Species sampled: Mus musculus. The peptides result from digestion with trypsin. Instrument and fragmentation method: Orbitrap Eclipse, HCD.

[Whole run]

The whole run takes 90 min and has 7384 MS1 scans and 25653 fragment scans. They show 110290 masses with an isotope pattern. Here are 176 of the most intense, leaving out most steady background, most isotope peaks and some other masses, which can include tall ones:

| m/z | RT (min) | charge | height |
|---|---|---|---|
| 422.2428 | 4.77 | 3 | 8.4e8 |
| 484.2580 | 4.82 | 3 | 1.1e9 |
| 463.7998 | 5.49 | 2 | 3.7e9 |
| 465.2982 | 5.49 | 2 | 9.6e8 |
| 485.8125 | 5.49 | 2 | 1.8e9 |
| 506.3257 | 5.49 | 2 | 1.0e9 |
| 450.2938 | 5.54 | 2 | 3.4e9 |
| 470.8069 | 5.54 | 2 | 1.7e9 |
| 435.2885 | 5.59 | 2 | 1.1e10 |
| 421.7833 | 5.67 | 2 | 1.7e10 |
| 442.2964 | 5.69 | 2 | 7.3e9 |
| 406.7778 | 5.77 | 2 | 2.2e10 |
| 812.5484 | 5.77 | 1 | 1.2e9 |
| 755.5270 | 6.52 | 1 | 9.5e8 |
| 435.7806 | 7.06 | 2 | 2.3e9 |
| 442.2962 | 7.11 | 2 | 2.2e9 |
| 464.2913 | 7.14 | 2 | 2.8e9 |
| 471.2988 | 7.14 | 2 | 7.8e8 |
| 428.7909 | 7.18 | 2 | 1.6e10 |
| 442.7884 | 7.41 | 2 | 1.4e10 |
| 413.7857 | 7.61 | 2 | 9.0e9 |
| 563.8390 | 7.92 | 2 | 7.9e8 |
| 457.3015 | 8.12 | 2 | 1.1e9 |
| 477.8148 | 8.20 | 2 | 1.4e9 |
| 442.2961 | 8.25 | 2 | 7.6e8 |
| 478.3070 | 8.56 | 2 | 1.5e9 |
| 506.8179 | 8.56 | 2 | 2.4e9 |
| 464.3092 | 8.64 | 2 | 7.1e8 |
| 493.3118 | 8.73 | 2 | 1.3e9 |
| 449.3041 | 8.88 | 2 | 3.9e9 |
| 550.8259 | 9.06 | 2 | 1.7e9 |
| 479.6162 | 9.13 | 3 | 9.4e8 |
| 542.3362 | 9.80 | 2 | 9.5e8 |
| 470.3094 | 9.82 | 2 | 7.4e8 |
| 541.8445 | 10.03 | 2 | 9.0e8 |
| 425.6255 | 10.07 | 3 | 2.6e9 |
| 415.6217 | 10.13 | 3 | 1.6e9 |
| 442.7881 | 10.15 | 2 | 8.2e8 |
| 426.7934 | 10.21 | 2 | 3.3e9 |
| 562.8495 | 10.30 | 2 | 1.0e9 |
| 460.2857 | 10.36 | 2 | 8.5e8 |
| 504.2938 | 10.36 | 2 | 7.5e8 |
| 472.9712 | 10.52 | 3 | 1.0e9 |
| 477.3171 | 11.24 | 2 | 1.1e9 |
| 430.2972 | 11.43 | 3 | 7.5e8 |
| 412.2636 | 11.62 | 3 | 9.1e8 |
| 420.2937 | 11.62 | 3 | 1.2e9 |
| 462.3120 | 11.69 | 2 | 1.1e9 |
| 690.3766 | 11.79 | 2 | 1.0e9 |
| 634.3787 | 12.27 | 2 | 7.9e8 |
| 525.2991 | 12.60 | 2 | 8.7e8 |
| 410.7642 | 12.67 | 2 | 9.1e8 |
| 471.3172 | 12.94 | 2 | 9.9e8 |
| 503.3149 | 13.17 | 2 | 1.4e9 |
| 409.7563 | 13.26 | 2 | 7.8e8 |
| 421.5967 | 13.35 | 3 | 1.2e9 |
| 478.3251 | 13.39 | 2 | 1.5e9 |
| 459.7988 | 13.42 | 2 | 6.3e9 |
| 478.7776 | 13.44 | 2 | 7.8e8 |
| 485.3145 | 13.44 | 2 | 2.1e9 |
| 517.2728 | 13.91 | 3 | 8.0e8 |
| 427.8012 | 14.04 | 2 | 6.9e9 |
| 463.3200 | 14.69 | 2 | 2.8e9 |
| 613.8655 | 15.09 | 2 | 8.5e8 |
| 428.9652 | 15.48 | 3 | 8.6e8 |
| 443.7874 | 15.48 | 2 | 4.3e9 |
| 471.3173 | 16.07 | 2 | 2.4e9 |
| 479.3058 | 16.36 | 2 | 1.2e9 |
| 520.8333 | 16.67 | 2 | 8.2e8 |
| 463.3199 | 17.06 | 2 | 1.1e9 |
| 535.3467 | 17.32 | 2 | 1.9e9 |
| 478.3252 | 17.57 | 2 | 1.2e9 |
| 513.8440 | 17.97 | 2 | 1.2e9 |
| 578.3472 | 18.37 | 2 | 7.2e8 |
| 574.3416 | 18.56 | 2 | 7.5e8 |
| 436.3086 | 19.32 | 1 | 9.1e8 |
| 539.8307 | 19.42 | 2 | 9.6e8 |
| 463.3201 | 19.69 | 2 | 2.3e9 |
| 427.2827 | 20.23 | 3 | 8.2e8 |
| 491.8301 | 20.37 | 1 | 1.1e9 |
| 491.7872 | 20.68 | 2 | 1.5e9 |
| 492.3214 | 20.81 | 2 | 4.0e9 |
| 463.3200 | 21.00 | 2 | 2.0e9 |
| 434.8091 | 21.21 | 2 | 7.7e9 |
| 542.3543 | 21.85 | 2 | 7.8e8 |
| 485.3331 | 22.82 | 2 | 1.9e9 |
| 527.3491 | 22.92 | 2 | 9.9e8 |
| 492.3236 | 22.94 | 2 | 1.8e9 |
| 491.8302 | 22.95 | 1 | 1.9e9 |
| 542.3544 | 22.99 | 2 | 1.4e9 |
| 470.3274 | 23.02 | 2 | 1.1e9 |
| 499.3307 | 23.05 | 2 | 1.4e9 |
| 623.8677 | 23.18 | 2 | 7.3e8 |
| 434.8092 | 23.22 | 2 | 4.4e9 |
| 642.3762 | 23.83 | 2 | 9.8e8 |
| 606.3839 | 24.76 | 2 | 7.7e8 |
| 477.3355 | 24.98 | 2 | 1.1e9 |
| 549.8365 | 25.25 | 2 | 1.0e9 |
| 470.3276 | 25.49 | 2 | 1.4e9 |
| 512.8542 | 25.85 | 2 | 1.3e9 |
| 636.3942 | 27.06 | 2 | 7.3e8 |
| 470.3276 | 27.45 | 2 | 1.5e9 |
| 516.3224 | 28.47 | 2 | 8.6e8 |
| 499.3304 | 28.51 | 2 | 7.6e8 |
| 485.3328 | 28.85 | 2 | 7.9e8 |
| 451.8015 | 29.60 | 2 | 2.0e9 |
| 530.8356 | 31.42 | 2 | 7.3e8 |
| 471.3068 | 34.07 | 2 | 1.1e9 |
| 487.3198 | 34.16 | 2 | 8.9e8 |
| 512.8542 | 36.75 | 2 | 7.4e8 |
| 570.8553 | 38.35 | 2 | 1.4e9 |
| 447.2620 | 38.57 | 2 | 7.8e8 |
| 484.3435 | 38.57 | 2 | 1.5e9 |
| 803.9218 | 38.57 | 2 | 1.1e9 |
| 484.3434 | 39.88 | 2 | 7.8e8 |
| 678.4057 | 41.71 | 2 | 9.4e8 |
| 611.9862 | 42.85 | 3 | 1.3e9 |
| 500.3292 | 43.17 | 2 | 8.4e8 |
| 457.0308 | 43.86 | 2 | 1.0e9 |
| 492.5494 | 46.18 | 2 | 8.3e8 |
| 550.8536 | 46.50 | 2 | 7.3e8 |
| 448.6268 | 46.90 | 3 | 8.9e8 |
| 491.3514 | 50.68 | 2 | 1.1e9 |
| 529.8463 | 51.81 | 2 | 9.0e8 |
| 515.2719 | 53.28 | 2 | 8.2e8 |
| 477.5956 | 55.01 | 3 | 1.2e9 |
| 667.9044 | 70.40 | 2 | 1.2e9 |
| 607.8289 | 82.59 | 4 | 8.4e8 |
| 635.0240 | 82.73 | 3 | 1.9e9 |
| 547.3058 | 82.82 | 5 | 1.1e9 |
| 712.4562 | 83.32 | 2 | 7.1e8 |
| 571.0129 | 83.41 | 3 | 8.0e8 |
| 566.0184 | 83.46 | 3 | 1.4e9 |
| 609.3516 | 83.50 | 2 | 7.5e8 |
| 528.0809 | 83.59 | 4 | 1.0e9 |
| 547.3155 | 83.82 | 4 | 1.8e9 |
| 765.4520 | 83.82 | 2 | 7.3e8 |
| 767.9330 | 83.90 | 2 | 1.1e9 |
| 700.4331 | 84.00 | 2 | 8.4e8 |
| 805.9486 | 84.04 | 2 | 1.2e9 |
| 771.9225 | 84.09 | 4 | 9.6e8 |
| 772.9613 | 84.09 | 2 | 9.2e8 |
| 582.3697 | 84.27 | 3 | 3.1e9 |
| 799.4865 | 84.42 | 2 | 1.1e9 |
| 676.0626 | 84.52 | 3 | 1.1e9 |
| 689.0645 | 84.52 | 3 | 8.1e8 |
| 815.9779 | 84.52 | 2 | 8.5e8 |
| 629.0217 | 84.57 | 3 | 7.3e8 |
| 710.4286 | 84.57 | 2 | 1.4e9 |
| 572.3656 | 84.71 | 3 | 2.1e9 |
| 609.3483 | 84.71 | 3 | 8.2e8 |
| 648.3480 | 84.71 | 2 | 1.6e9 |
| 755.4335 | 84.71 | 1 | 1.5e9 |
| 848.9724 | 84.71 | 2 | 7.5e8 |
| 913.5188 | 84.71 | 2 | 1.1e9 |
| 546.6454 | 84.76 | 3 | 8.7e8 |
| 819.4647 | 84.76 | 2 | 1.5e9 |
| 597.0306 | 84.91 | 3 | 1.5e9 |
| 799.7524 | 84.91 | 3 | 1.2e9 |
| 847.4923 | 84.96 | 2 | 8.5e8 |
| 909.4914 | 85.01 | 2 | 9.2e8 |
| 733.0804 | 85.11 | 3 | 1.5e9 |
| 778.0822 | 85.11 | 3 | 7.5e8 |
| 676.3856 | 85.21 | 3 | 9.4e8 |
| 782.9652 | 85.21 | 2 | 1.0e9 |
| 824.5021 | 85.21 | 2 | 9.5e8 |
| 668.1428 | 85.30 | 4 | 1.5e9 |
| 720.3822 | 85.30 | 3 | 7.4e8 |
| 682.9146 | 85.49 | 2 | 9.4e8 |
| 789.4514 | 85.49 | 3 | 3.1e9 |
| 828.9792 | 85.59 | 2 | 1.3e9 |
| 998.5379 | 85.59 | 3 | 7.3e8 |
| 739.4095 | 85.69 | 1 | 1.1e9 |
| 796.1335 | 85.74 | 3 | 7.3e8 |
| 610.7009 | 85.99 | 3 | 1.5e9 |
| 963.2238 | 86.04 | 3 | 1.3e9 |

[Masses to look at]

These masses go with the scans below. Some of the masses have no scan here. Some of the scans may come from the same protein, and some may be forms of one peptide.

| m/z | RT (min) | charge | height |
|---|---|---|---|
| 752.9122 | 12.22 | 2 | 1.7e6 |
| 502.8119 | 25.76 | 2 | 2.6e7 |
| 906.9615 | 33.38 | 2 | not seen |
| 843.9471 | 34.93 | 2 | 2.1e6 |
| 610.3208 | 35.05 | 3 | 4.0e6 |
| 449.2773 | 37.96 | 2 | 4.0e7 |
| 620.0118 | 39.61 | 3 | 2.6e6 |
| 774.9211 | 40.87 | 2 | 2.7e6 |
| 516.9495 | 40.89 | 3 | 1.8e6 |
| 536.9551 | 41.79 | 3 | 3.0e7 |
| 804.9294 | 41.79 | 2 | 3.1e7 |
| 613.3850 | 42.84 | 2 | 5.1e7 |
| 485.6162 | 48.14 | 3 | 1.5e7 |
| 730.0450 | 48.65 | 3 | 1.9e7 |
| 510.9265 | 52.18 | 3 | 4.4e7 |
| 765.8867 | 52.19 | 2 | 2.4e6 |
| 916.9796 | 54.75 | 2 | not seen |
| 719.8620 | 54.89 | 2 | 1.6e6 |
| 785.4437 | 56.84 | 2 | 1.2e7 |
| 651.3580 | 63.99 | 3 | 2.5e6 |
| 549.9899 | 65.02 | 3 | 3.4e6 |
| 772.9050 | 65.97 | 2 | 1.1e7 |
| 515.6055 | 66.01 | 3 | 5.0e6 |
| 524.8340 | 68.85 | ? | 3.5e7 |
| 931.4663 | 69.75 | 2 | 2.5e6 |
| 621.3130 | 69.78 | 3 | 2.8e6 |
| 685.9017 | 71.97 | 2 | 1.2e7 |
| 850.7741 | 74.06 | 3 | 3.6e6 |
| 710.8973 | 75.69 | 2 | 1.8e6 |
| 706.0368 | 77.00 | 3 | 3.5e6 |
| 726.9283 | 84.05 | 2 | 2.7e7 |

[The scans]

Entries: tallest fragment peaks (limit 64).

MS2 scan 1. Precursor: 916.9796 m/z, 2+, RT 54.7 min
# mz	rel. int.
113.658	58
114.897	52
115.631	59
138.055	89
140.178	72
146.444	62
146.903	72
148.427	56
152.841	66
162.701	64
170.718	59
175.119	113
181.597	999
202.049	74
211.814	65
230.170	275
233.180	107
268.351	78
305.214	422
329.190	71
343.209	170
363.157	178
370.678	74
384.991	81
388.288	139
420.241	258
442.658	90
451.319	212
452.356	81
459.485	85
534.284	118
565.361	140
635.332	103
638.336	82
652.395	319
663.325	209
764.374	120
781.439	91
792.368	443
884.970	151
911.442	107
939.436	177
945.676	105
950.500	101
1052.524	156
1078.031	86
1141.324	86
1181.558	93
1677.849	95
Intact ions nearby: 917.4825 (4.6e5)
Assignment: (+304.21)-DNEEFLESNK(+304.21), confident, 99%
Peak annotations: {"305.214": "cleaved tag", "420.241": "b1", "451.319": "y1", "534.284": "b2", "565.361": "y2", "635.332": "a3", "652.395": "y3", "663.325": "b3", "764.374": "a4", "781.439": "y4", "792.368": "b4", "911.442": "a5", "939.436": "b5", "1052.524": "b6", "1181.558": "b7"}

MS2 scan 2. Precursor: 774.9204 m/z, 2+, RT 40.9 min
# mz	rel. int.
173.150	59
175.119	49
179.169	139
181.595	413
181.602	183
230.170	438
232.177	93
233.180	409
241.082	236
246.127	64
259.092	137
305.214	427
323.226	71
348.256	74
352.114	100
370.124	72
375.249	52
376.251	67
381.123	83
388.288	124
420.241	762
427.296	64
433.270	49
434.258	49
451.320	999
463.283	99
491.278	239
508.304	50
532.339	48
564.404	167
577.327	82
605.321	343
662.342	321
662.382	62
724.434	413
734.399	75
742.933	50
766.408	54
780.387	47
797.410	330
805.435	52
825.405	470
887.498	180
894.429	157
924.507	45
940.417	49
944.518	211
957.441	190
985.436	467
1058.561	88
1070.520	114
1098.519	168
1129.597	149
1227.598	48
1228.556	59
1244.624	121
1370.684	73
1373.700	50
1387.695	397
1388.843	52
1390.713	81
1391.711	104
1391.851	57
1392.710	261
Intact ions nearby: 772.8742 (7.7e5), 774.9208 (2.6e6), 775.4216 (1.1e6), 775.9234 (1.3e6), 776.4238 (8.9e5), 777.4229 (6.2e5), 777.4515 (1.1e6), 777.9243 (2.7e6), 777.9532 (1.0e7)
Assignment: (+304.21)-DANGYC(+57.02)IK(+304.21), confident, 99%
Peak annotations: {"305.214": "cleaved tag", "381.123": "internal GYC(+57.02)", "420.241": "b1", "451.320": "y1", "463.283": "a2", "491.278": "b2", "564.404": "y2", "577.327": "a3", "605.321": "b3", "662.342": "b4", "724.434": "y3", "766.408": "parent-NH3²⁺", "797.410": "a5", "825.405": "b5", "887.498": "y4", "944.518": "y5", "957.441": "a6", "985.436": "b6", "1058.561": "y6", "1070.520": "a7", "1098.519": "b7", "1129.597": "y7"}

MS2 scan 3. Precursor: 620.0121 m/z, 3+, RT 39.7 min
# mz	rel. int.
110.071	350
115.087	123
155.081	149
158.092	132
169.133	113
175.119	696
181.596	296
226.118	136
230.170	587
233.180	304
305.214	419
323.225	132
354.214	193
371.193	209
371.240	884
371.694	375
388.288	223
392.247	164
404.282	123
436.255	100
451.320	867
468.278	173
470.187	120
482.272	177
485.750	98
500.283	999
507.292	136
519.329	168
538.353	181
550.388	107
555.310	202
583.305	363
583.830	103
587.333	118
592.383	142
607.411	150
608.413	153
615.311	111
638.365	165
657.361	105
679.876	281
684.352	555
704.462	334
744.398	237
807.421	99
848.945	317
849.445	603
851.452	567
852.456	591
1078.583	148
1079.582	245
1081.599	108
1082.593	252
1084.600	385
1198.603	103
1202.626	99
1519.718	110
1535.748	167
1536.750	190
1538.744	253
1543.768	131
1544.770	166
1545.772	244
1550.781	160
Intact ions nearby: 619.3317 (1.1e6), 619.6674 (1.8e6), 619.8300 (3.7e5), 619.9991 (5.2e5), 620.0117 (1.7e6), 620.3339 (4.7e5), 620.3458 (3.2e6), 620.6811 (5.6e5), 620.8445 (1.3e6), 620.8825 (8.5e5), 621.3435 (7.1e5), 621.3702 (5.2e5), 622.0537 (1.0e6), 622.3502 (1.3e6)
Assignment: (+304.21)-YDVEK(+304.21)DEPVR, confident, 99%
Peak annotations: {"158.092": "y1-NH3", "175.119": "y1", "305.214": "cleaved tag", "354.214": "y3-NH3", "371.240": "y3", "468.278": "b1", "482.272": "y4-H2O", "500.283": "y4", "555.310": "a2", "583.305": "b2", "615.311": "y5", "638.365": "y8²⁺", "679.876": "b6²⁺", "744.398": "b7²⁺"}

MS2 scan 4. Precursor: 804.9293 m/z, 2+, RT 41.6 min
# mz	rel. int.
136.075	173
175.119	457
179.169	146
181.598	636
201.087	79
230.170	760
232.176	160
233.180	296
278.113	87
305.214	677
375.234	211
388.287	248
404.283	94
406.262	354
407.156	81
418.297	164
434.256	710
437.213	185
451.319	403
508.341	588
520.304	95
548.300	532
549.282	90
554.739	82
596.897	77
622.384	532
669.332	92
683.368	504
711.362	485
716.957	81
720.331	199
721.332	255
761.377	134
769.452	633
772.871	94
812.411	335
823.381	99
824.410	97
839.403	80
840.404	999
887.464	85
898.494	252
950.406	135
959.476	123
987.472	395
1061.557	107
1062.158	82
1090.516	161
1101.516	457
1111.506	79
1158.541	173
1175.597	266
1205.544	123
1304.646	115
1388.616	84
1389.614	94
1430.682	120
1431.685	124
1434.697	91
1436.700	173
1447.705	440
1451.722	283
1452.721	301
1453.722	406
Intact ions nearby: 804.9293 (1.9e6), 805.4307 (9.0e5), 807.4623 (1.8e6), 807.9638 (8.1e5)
Assignment: (+304.21)-ENYEFNGK(+304.21), confident, 99%
Peak annotations: {"136.075": "immonium Y", "278.113": "internal NY", "305.214": "cleaved tag", "406.262": "a1", "407.156": "internal NYE", "434.256": "b1", "451.319": "y1", "508.341": "y2", "520.304": "a2", "548.300": "b2", "622.384": "y3", "683.368": "a3", "711.362": "b3", "769.452": "y4", "812.411": "a4", "823.381": "b4-NH3", "840.404": "b4", "898.494": "y5", "959.476": "a5", "987.472": "b5", "1061.557": "y6", "1101.516": "b6", "1158.541": "b7", "1175.597": "y7"}

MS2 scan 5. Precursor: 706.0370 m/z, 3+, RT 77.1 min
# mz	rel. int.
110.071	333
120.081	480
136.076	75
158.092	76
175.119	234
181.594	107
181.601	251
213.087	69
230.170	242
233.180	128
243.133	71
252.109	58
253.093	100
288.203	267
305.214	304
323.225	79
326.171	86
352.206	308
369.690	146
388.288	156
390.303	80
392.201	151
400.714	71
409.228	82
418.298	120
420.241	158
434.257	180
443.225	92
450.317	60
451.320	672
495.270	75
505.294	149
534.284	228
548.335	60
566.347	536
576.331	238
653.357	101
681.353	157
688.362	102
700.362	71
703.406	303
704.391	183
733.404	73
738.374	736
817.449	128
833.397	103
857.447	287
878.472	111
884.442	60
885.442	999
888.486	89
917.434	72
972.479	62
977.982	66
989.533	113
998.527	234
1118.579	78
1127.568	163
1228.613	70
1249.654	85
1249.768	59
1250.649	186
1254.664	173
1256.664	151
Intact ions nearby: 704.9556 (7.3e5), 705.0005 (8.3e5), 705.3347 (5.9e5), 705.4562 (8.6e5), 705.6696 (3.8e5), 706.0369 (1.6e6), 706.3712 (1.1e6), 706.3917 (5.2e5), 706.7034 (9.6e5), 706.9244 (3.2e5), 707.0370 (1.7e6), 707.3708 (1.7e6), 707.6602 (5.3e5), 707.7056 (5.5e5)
Assignment: (+304.21)-DNFGFIETANHDK(+304.21), confident, 99%
Peak annotations: {"110.071": "immonium H", "120.081": "immonium F", "243.133": "internal IE", "252.109": "internal NH", "253.093": "internal HD", "305.214": "cleaved tag", "352.206": "y3²⁺", "400.714": "y4-NH3²⁺", "409.228": "y4²⁺", "420.241": "b1", "451.320": "y1", "495.270": "y6²⁺", "534.284": "b2", "548.335": "y2-H2O", "566.347": "y2", "653.357": "a3", "681.353": "b3", "700.362": "parent-NH3³⁺", "703.406": "y3", "738.374": "b4", "817.449": "y4", "833.397": "b12²⁺", "857.447": "a5", "885.442": "b5", "888.486": "y5", "989.533": "y6", "998.527": "b6", "1118.579": "y7", "1127.568": "b7", "1228.613": "b8"}

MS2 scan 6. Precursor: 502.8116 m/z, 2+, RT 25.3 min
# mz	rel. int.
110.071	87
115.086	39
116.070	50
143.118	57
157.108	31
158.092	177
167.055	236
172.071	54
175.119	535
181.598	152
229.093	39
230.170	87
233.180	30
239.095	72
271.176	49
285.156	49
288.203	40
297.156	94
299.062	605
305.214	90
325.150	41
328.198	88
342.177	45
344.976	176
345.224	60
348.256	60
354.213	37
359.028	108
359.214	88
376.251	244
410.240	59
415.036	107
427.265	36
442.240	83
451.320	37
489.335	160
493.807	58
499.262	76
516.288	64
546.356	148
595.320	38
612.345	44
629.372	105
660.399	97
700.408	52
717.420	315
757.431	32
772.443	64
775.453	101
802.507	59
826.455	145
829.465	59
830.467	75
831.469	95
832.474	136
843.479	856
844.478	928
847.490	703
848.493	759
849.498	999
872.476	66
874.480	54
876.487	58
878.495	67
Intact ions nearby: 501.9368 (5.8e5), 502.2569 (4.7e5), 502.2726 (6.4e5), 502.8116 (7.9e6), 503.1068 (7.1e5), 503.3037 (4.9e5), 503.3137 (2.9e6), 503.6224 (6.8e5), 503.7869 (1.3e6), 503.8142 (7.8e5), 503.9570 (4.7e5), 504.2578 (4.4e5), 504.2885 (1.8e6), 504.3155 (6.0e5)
Assignment: (+304.21)-ALGNGLR, confident, 99%
Peak annotations: {"157.108": "y1-H2O", "158.092": "y1-NH3", "175.119": "y1", "229.093": "internal GNG", "271.176": "y2-NH3", "285.156": "internal LGN", "288.203": "y2", "305.214": "cleaved tag", "328.198": "y3-NH3", "342.177": "internal LGNG", "345.224": "y3", "348.256": "a1", "376.251": "b1", "442.240": "y4-NH3", "489.335": "b2", "493.807": "parent-H2O²⁺", "499.262": "y5-NH3", "516.288": "y5", "546.356": "b3", "612.345": "y6-NH3", "629.372": "y6", "660.399": "b4", "717.420": "b5"}

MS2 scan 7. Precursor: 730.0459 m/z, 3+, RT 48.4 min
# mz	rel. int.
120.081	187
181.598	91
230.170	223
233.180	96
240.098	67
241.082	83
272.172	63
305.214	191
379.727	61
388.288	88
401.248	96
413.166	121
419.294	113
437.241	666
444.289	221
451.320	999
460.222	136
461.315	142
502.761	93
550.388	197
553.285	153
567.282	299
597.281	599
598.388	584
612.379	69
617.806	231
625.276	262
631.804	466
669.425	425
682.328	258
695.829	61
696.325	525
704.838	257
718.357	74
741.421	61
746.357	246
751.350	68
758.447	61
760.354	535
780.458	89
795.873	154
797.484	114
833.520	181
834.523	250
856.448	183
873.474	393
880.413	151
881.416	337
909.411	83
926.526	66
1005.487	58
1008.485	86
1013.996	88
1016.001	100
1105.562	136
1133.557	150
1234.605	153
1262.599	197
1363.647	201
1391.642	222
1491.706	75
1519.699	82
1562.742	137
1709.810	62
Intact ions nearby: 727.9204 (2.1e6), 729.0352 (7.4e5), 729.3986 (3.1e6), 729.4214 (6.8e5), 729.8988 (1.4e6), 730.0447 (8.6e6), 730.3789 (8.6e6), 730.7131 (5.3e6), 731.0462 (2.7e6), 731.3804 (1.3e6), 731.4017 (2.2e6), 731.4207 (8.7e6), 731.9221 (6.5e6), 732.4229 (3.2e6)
Assignment: (+304.21)-RPAEDMEEEQAFK(+304.21), confident, 99%
Peak annotations: {"120.081": "immonium F", "305.214": "cleaved tag", "379.727": "b4²⁺", "413.166": "internal PAED", "437.241": "b5²⁺", "451.320": "y1", "461.315": "b1", "502.761": "b6²⁺", "567.282": "b7²⁺", "598.388": "y2", "612.379": "b3-NH3", "631.804": "b8²⁺", "669.425": "y3", "696.325": "b9²⁺", "741.421": "b4-NH3", "751.350": "b10-H2O²⁺", "758.447": "b4", "760.354": "b10²⁺", "780.458": "y4-NH3", "795.873": "b11²⁺", "797.484": "y4", "856.448": "b5-NH3", "873.474": "b5", "926.526": "y5", "1105.562": "a7", "1133.557": "b7", "1234.605": "a8", "1262.599": "b8", "1363.647": "a9", "1391.642": "b9", "1491.706": "a10", "1519.699": "b10", "1709.810": "y12-H2O"}

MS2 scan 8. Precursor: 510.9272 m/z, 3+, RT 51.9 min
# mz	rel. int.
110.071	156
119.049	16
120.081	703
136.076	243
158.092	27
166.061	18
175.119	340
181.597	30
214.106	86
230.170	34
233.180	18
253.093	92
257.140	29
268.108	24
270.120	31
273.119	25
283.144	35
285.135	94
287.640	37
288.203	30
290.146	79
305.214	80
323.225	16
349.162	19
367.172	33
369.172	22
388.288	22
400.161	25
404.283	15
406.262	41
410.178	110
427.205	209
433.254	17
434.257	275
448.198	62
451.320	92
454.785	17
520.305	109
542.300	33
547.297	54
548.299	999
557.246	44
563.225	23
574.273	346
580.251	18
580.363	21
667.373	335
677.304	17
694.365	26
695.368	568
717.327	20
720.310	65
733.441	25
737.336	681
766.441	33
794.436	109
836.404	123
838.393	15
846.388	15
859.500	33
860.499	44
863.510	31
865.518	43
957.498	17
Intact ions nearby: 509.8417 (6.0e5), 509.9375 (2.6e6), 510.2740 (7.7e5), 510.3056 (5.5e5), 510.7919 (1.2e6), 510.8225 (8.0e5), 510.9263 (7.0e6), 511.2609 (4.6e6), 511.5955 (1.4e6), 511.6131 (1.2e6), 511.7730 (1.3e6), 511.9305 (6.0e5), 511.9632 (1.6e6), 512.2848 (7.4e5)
Assignment: (+304.21)-ENFVYFHDR, confident, 99%
Peak annotations: {"110.071": "immonium H", "120.081": "immonium F", "136.076": "immonium Y", "158.092": "y1-NH3", "175.119": "y1", "214.106": "y3²⁺", "253.093": "internal HD", "257.140": "internal FH-CO", "273.119": "y2-NH3", "285.135": "internal FH", "287.640": "y4²⁺", "290.146": "y2", "305.214": "cleaved tag", "369.172": "y5²⁺", "400.161": "internal FHD", "406.262": "a1", "410.178": "y3-NH3", "427.205": "y3", "434.257": "b1", "448.198": "internal YFH", "520.305": "a2", "548.299": "b2", "557.246": "y4-NH3", "563.225": "internal YFHD", "574.273": "y4", "667.373": "a3", "695.368": "b3", "720.310": "y5-NH3", "737.336": "y5", "766.441": "a4", "794.436": "b4", "836.404": "y6", "957.498": "b5"}

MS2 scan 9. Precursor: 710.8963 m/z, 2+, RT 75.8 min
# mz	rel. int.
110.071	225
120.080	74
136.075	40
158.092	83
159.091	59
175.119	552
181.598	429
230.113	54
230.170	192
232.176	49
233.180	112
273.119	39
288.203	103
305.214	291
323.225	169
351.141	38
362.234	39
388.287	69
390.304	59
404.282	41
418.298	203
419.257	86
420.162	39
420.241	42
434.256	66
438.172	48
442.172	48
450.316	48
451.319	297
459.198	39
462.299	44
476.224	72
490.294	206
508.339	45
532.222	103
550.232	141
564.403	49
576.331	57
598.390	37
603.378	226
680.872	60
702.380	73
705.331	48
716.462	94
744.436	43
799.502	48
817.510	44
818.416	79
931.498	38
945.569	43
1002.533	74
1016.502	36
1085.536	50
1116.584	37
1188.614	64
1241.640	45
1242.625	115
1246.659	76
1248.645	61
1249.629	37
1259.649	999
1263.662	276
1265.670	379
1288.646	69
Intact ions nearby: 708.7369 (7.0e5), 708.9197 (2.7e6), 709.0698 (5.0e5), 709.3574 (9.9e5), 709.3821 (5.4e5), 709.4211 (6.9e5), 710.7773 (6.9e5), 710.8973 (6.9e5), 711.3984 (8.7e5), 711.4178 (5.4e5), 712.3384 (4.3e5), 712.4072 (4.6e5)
Assignment: (+304.21)-NAILTQWDR, confident, 99%
Peak annotations: {"158.092": "y1-NH3", "159.091": "immonium W", "175.119": "y1", "273.119": "y2-NH3", "305.214": "cleaved tag", "419.257": "b1", "459.198": "y3-NH3", "462.299": "a2", "476.224": "y3", "490.294": "b2", "603.378": "b3", "702.380": "parent-NH3²⁺", "705.331": "y5", "716.462": "b4", "799.502": "b5-H2O", "817.510": "b5", "818.416": "y6", "931.498": "y7", "945.569": "b6", "1002.533": "y8"}

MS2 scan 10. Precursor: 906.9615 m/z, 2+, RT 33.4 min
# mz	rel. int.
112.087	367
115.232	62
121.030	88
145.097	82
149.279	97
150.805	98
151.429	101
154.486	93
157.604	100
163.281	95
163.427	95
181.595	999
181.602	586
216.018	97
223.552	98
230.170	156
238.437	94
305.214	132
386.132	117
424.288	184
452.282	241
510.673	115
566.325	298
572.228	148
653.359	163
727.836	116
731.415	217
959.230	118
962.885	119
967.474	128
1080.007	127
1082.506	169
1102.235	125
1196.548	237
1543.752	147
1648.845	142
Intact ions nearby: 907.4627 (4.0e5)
Assignment: no confident match

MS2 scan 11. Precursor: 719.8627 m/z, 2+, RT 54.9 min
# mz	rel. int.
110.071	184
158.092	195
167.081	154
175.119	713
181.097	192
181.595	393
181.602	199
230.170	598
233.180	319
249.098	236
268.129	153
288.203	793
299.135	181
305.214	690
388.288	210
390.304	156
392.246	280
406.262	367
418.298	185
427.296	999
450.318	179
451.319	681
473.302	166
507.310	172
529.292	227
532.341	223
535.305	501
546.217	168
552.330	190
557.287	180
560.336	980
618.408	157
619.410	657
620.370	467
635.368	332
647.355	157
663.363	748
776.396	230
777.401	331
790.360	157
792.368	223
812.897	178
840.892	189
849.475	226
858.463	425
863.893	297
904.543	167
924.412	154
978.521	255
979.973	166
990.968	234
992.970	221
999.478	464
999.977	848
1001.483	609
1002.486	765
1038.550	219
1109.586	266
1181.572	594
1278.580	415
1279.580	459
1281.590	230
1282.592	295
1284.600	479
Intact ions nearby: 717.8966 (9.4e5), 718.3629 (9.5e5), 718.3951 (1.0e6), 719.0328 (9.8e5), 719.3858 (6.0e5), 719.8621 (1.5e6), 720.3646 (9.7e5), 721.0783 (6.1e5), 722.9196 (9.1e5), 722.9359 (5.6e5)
Assignment: (+304.21)-NT(+27.99)DEMVELR, tentative, 40% / something unlisted, tentative, 60%
Peak annotations: {"158.092": "y1-NH3", "175.119": "y1", "288.203": "y2", "305.214": "cleaved tag", "647.355": "y5", "776.396": "y6", "792.368": "b4"}

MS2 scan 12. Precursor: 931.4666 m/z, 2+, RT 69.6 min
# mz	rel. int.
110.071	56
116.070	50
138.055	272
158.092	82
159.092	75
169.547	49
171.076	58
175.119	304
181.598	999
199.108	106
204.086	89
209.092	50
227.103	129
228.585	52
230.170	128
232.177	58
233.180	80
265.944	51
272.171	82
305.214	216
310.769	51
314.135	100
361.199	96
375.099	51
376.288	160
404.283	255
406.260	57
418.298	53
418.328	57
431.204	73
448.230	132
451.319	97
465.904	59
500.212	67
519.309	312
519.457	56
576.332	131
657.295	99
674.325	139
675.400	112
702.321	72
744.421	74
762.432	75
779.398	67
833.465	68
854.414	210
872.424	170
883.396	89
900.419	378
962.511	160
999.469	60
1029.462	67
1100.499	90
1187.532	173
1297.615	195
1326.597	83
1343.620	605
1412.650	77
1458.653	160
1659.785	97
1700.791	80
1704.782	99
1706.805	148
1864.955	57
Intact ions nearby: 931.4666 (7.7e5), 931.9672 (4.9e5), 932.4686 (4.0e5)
Assignment: (+304.21)-VDGVSAEPT(+27.99)PESWR, fairly confident, 85% / something unlisted, doubtful, 15%
Peak annotations: {"158.092": "y1-NH3", "159.092": "immonium W", "175.119": "y1", "199.108": "internal EP-CO", "209.092": "internal EP-H2O", "227.103": "internal EP", "305.214": "cleaved tag", "314.135": "internal PES", "361.199": "y2", "376.288": "a1", "404.283": "b1", "431.204": "y3-NH3", "448.230": "y3", "500.212": "internal PESW", "519.309": "b2", "576.332": "b3", "657.295": "y5-NH3", "674.325": "y5", "675.400": "b4", "744.421": "b5-H2O", "762.432": "b5", "833.465": "b6", "883.396": "y7-NH3", "900.419": "y7", "962.511": "b7", "1029.462": "y8", "1100.499": "y9", "1187.532": "y10", "1326.597": "y12-NH3", "1343.620": "y12", "1458.653": "y13"}

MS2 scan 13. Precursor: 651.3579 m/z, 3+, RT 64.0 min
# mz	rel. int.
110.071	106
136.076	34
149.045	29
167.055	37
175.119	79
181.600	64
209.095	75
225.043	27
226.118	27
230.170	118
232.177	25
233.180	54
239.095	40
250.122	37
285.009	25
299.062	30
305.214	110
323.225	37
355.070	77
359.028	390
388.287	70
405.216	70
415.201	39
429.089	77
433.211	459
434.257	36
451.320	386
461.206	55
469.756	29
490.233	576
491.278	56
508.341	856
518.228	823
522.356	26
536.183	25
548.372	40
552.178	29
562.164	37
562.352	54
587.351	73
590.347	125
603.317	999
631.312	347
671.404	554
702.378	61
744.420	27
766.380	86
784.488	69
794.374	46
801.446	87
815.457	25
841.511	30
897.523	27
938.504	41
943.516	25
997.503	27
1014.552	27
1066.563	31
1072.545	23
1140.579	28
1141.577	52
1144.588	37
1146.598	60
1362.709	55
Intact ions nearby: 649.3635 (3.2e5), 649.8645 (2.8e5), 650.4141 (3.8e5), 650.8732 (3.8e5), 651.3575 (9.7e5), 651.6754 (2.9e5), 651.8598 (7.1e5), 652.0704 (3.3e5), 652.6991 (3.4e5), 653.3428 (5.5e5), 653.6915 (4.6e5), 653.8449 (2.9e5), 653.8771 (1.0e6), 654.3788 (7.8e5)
Assignment: (+304.21)-EGVPGAAGAHVDGELLR, fairly confident, 90%
Peak annotations: {"110.071": "immonium H", "175.119": "y1", "305.214": "cleaved tag", "434.257": "b1", "469.756": "y8²⁺", "491.278": "b2", "562.352": "a3", "587.351": "y5", "590.347": "b3", "702.378": "y6", "744.420": "b5", "801.446": "y7", "815.457": "b6", "938.504": "y8", "943.516": "b8", "1014.552": "b9", "1066.563": "y10", "1362.709": "y14"}

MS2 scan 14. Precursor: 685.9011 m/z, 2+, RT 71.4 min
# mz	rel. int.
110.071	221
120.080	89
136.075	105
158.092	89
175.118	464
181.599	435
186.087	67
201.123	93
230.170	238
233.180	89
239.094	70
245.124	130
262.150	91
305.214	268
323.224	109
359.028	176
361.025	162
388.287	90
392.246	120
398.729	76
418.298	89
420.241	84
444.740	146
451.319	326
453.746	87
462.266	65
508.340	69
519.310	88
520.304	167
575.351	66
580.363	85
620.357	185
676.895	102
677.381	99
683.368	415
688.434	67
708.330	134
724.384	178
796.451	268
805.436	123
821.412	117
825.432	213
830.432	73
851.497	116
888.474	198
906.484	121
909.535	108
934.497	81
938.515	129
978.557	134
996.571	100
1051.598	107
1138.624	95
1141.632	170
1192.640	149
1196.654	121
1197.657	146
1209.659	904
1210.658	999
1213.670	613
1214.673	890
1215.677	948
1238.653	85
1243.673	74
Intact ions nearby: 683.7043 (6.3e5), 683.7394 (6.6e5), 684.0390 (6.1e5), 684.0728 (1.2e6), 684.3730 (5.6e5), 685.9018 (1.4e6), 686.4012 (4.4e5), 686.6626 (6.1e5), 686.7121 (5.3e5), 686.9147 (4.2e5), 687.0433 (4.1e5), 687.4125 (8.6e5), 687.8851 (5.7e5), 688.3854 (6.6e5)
Assignment: (+304.21)-SQYILSISR, confident, 99%
Peak annotations: {"136.075": "immonium Y", "158.092": "y1-NH3", "175.118": "y1", "245.124": "y2-NH3", "262.150": "y2", "305.214": "cleaved tag", "392.246": "b1", "462.266": "y4", "520.304": "b2", "575.351": "y5", "676.895": "parent-H2O²⁺", "677.381": "parent-NH3²⁺", "683.368": "b3", "688.434": "y6", "796.451": "b4", "851.497": "y7", "909.535": "b5", "978.557": "b6-H2O", "996.571": "b6"}

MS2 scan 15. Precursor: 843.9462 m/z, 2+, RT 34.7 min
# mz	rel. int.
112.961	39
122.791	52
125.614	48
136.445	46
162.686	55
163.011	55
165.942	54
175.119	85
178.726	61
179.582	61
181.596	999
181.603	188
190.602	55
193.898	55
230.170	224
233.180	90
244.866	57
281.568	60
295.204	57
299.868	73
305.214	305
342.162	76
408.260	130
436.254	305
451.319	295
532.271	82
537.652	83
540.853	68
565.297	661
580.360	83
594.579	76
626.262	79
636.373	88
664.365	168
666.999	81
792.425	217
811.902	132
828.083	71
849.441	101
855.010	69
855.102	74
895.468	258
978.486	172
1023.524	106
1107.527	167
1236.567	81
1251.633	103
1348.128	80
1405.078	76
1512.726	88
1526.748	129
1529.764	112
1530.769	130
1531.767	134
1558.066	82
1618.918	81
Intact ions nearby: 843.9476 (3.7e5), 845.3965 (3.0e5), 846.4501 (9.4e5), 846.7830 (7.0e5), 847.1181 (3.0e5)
Assignment: (+304.21)-MEVQGEEEK(+304.21), confident, 99%
Peak annotations: {"305.214": "cleaved tag", "408.260": "a1", "436.254": "b1", "451.319": "y1", "565.297": "b2", "580.360": "y2", "636.373": "a3", "664.365": "b3", "792.425": "b4", "849.441": "b5", "895.468": "y5", "978.486": "b6", "1023.524": "y6", "1107.527": "b7", "1236.567": "b8", "1251.633": "y8"}

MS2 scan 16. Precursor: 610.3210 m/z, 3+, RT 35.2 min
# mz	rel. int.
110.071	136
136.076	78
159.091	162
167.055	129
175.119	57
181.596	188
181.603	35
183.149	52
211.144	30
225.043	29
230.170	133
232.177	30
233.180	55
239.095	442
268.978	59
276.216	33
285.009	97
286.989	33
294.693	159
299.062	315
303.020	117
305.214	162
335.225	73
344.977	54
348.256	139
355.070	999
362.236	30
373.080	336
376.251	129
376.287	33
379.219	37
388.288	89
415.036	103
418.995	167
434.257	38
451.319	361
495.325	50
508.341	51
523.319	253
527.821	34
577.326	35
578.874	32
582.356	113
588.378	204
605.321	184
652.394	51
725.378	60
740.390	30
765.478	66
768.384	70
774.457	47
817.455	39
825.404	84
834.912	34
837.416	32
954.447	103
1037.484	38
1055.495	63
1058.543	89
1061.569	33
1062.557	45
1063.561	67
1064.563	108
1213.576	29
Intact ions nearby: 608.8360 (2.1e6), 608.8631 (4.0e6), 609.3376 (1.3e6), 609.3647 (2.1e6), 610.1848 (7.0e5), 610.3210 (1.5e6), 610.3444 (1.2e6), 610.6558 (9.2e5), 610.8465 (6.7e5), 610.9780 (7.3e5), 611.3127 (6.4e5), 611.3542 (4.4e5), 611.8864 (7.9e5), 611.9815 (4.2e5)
Assignment: (+304.21)-GGGEYGETWHK(+304.21), confident, 99%
Peak annotations: {"110.071": "immonium H", "136.076": "immonium Y", "159.091": "immonium W", "294.693": "y2²⁺", "305.214": "cleaved tag", "362.236": "b1", "379.219": "y3-NH3²⁺", "451.319": "y1", "577.326": "a4", "588.378": "y2", "605.321": "b4", "740.390": "a5", "768.384": "b5", "774.457": "y3", "825.404": "b6", "954.447": "b7", "1037.484": "b8-H2O", "1055.495": "b8", "1061.569": "y6"}

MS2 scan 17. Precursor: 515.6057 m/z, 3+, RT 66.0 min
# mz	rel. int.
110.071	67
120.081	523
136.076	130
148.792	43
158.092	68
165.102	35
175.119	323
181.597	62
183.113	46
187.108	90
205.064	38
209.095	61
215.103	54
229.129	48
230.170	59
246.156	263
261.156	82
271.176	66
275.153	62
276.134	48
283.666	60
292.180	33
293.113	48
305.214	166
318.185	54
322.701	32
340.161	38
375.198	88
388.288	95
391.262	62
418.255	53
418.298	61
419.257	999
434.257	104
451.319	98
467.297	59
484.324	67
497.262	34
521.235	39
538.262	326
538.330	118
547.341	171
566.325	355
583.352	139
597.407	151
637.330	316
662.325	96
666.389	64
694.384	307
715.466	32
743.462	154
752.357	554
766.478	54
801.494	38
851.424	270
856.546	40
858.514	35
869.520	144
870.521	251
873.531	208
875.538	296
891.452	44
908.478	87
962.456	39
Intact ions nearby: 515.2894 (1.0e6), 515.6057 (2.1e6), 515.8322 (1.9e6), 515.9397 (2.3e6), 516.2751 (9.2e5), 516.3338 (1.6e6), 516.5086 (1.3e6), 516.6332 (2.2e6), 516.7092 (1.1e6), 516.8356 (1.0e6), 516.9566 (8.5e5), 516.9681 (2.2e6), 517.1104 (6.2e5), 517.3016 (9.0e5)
Assignment: (+304.21)-NFQVDVYEAR, confident, 99%
Peak annotations: {"120.081": "immonium F", "136.076": "immonium Y", "158.092": "y1-NH3", "175.119": "y1", "187.108": "internal VD-CO", "215.103": "internal VD", "229.129": "y2-NH3", "246.156": "y2", "276.134": "internal FQ", "293.113": "internal YE", "305.214": "cleaved tag", "375.198": "y3", "391.262": "a1", "419.257": "b1", "521.235": "y4-NH3", "538.262": "y4", "538.330": "a2", "566.325": "b2", "637.330": "y5", "666.389": "a3", "694.384": "b3", "752.357": "y6", "851.424": "y7", "891.452": "b5-NH3", "908.478": "b5", "962.456": "y8-NH3"}

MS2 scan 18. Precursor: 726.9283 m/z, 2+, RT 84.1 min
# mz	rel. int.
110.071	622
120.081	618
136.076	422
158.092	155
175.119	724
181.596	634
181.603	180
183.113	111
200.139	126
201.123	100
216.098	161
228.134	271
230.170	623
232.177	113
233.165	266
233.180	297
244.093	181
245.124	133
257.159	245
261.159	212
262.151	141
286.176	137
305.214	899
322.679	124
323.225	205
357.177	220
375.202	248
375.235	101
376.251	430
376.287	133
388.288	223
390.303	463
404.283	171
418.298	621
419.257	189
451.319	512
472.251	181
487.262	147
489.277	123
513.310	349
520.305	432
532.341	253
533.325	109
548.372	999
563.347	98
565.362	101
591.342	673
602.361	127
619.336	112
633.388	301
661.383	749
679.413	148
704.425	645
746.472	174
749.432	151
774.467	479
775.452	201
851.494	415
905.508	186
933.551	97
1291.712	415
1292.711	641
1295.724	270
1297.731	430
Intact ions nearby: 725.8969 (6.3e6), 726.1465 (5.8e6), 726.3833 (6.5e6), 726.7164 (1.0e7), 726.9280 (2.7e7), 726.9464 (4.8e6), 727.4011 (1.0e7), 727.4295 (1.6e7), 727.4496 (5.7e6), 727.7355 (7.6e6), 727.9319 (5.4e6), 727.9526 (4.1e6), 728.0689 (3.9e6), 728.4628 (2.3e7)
Assignment: (+304.21)-NTAIFINISR, confident, 99%
Peak annotations: {"120.081": "immonium F", "158.092": "y1-NH3", "175.119": "y1", "245.124": "y2-NH3", "262.151": "y2", "286.176": "internal TAI", "305.214": "cleaved tag", "375.202": "internal FIN", "375.235": "y3", "419.257": "b1", "472.251": "y4-NH3", "489.277": "y4", "520.305": "b2", "563.347": "a3", "591.342": "b3", "602.361": "y5", "704.425": "b4", "749.432": "y6", "851.494": "b5", "933.551": "y8"}

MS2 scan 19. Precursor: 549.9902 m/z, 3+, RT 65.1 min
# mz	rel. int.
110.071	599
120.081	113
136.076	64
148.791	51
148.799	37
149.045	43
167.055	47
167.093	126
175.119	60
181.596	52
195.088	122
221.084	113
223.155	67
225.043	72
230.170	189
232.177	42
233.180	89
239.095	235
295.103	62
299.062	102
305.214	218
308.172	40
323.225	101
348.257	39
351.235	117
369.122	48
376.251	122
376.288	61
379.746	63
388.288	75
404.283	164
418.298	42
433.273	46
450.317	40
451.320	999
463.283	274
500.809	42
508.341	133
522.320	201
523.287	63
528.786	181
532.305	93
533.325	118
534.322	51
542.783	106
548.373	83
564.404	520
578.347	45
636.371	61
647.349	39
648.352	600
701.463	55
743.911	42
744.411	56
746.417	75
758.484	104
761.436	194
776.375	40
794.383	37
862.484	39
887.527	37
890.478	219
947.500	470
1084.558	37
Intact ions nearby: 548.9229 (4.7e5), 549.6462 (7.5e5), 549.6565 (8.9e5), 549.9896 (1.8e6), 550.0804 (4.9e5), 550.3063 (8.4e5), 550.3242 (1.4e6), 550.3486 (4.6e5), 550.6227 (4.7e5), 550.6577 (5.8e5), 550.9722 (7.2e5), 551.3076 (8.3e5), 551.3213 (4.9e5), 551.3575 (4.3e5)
Assignment: (+304.21)-VEDLEGHIK(+304.21), confident, 99%
Peak annotations: {"110.071": "immonium H", "167.093": "internal GH-CO", "195.088": "internal GH", "305.214": "cleaved tag", "308.172": "internal GHI", "351.235": "y3²⁺", "376.288": "a1", "379.746": "y4²⁺", "404.283": "b1", "451.320": "y1", "500.809": "y6²⁺", "533.325": "b2", "542.783": "b7²⁺", "564.404": "y2", "648.352": "b3", "701.463": "y3", "758.484": "y4", "761.436": "b4", "862.484": "a5", "887.527": "y5", "890.478": "b5", "947.500": "b6", "1084.558": "b7"}

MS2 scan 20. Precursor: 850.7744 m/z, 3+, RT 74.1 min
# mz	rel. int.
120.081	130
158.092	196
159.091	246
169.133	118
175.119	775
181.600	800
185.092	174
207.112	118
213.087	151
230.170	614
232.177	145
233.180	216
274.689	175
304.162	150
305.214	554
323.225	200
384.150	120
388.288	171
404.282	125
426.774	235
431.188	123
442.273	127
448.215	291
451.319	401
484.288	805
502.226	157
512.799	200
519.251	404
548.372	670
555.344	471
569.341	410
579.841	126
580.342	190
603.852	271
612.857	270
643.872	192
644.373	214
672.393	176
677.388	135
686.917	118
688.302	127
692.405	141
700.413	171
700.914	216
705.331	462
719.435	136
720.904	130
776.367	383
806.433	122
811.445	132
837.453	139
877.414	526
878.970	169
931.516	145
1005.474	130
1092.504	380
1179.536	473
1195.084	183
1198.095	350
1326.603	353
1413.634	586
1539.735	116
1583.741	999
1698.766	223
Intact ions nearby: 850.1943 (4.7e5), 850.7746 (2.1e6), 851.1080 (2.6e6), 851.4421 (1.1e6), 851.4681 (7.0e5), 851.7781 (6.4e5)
Assignment: (+304.21)-K(+304.21)DDGISFSSQTAWAGSER, confident, 99%
Peak annotations: {"120.081": "immonium F", "158.092": "y1-NH3", "159.091": "immonium W", "175.119": "y1", "304.162": "y2", "305.214": "cleaved tag", "426.774": "b2²⁺", "431.188": "y4-NH3", "448.215": "y4", "484.288": "b3²⁺", "502.226": "y5-NH3", "512.799": "b4²⁺", "519.251": "y5", "569.341": "b5²⁺", "603.852": "b6-H2O²⁺", "612.857": "b6²⁺", "677.388": "b7-H2O²⁺", "688.302": "y6-NH3", "705.331": "y6", "720.904": "b8-H2O²⁺", "776.367": "y7", "837.453": "b10²⁺", "877.414": "y8", "878.970": "b11-H2O²⁺", "1005.474": "y9", "1092.504": "y10", "1179.536": "y11", "1326.603": "y12", "1413.634": "y13", "1583.741": "y15", "1698.766": "y16"}

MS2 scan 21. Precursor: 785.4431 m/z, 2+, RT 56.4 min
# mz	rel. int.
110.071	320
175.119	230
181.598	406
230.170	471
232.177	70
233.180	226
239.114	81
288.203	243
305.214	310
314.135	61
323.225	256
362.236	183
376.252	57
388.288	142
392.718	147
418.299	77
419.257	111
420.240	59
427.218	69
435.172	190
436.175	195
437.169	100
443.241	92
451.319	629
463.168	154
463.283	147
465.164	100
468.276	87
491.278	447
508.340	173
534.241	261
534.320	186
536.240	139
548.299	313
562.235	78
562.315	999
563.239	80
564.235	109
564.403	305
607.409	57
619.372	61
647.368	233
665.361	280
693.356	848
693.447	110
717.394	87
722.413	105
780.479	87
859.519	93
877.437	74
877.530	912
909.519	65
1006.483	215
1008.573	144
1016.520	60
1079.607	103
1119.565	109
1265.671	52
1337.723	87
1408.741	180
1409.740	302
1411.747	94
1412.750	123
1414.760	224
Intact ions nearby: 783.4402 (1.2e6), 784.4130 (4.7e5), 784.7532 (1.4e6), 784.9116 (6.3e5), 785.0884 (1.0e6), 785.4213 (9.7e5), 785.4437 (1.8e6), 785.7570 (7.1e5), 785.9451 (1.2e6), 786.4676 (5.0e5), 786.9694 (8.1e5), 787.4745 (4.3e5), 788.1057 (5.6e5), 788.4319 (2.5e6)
Assignment: (+304.21)-GEAMPSELK(+304.21), confident, 99%
Peak annotations: {"305.214": "cleaved tag", "314.135": "internal PSE", "362.236": "b1", "427.218": "internal PSEL", "451.319": "y1", "463.283": "a2", "491.278": "b2", "534.320": "a3", "562.315": "b3", "564.403": "y2", "665.361": "a4", "693.356": "b4", "693.447": "y3", "780.479": "y4", "859.519": "y5-H2O", "877.437": "b6", "877.530": "y5", "1006.483": "b7", "1008.573": "y6", "1079.607": "y7", "1119.565": "b8"}

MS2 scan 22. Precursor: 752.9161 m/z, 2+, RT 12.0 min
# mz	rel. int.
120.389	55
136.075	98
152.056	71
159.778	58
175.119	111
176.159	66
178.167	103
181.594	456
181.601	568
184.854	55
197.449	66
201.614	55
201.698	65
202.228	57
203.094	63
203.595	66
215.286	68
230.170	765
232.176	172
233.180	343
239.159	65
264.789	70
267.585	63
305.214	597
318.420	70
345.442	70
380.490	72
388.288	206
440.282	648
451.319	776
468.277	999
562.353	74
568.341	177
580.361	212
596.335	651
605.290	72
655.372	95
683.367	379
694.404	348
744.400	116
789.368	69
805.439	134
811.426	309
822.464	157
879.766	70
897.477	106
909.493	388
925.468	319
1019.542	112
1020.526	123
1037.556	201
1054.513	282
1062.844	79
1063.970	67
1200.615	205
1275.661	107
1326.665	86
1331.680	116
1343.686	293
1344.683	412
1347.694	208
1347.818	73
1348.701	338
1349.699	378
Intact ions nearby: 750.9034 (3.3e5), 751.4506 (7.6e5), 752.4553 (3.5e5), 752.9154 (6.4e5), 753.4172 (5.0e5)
Assignment: (+304.21)-YQSQNEK(+304.21), confident, 99%
Peak annotations: {"136.075": "immonium Y", "305.214": "cleaved tag", "440.282": "a1", "451.319": "y1", "468.277": "b1", "562.353": "y2-H2O", "568.341": "a2", "580.361": "y2", "596.335": "b2", "655.372": "a3", "683.367": "b3", "694.404": "y3", "744.400": "parent-NH3²⁺", "805.439": "y4-NH3", "811.426": "b4", "822.464": "y4", "897.477": "a5", "909.493": "y5", "925.468": "b5", "1019.542": "y6-H2O", "1020.526": "y6-NH3", "1037.556": "y6", "1054.513": "b6"}

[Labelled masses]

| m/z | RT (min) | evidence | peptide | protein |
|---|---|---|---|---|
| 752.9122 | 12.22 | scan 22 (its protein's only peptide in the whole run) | (+304.21)-YQSQNEK(+304.21) | Tor1aip1 (rests on one peptide) |
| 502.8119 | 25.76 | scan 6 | (+304.21)-ALGNGLR | Slc27a2 (or a close relative) |
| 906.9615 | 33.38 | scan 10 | no label | - |
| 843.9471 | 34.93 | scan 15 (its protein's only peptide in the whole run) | (+304.21)-MEVQGEEEK(+304.21) | Pex14 (rests on one peptide) |
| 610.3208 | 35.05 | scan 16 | (+304.21)-GGGEYGETWHK(+304.21) | Prep |
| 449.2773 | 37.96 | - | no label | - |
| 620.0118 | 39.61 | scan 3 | (+304.21)-YDVEK(+304.21)DEPVR | Slc27a2 |
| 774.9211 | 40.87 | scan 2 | (+304.21)-DANGYC(+57.02)IK(+304.21) | Slc27a2 |
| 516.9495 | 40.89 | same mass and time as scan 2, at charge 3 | (+304.21)-DANGYC(+57.02)IK(+304.21) | Slc27a2 |
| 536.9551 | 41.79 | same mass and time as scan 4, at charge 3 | (+304.21)-ENYEFNGK(+304.21) | Slc27a2 |
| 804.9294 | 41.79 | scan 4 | (+304.21)-ENYEFNGK(+304.21) | Slc27a2 |
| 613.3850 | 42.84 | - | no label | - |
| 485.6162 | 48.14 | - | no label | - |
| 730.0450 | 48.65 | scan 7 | (+304.21)-RPAEDMEEEQAFK(+304.21) | Hnrnpk |
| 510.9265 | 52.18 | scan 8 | (+304.21)-ENFVYFHDR | Slc27a2 |
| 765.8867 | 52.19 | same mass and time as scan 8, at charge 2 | (+304.21)-ENFVYFHDR | Slc27a2 |
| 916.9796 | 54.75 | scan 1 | (+304.21)-DNEEFLESNK(+304.21) | Cp |
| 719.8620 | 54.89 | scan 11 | (+304.21)-NT(+27.99)DEMVELR (only a guess) | Hnrnpk, if the peptide is right |
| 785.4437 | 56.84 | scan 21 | (+304.21)-GEAMPSELK(+304.21) | Grhpr |
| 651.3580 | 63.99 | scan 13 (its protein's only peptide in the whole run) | (+304.21)-EGVPGAAGAHVDGELLR | Gripap1 (rests on one peptide) |
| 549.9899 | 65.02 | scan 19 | (+304.21)-VEDLEGHIK(+304.21) | Eea1 |
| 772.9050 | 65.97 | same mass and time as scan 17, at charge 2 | (+304.21)-NFQVDVYEAR | Kmo |
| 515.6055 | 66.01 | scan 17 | (+304.21)-NFQVDVYEAR | Kmo |
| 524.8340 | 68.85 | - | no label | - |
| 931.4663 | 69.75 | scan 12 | (+304.21)-VDGVSAEPT(+27.99)PESWR | Slc27a2 |
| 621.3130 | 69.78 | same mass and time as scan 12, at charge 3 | (+304.21)-VDGVSAEPT(+27.99)PESWR | Slc27a2 |
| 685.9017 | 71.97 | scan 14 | (+304.21)-SQYILSISR | Kmo |
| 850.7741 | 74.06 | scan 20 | (+304.21)-K(+304.21)DDGISFSSQTAWAGSER | Eif2s2 |
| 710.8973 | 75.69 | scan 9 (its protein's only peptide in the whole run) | (+304.21)-NAILTQWDR | Fmo4 (or a close relative) (rests on one peptide) |
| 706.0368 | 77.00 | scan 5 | (+304.21)-DNFGFIETANHDK(+304.21) | Csde1 |
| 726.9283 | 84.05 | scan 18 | (+304.21)-NTAIFINISR | Grhpr |

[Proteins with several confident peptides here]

- Scans 2, 3, 4, 6, 8 and 12: 6 peptides of Long-chain fatty acid transport protein 2 (Slc27a2, O35488). These scans cover residues 198-211, 336-342, 399-416, 472-480 and 533-540 of its 620 residues. 1 of the peptides could also come from a close relative.
- Scans 14 and 17: 2 peptides of Kynurenine 3-monooxygenase (Kmo, Q91WN4). These scans cover residues 31-40 and 103-111 of its 479 residues.
- Scans 18 and 21: 2 peptides of Glyoxylate reductase/hydroxypyruvate reductase (Grhpr, Q91Z53). These scans cover residues 236-245 and 319-327 of its 328 residues.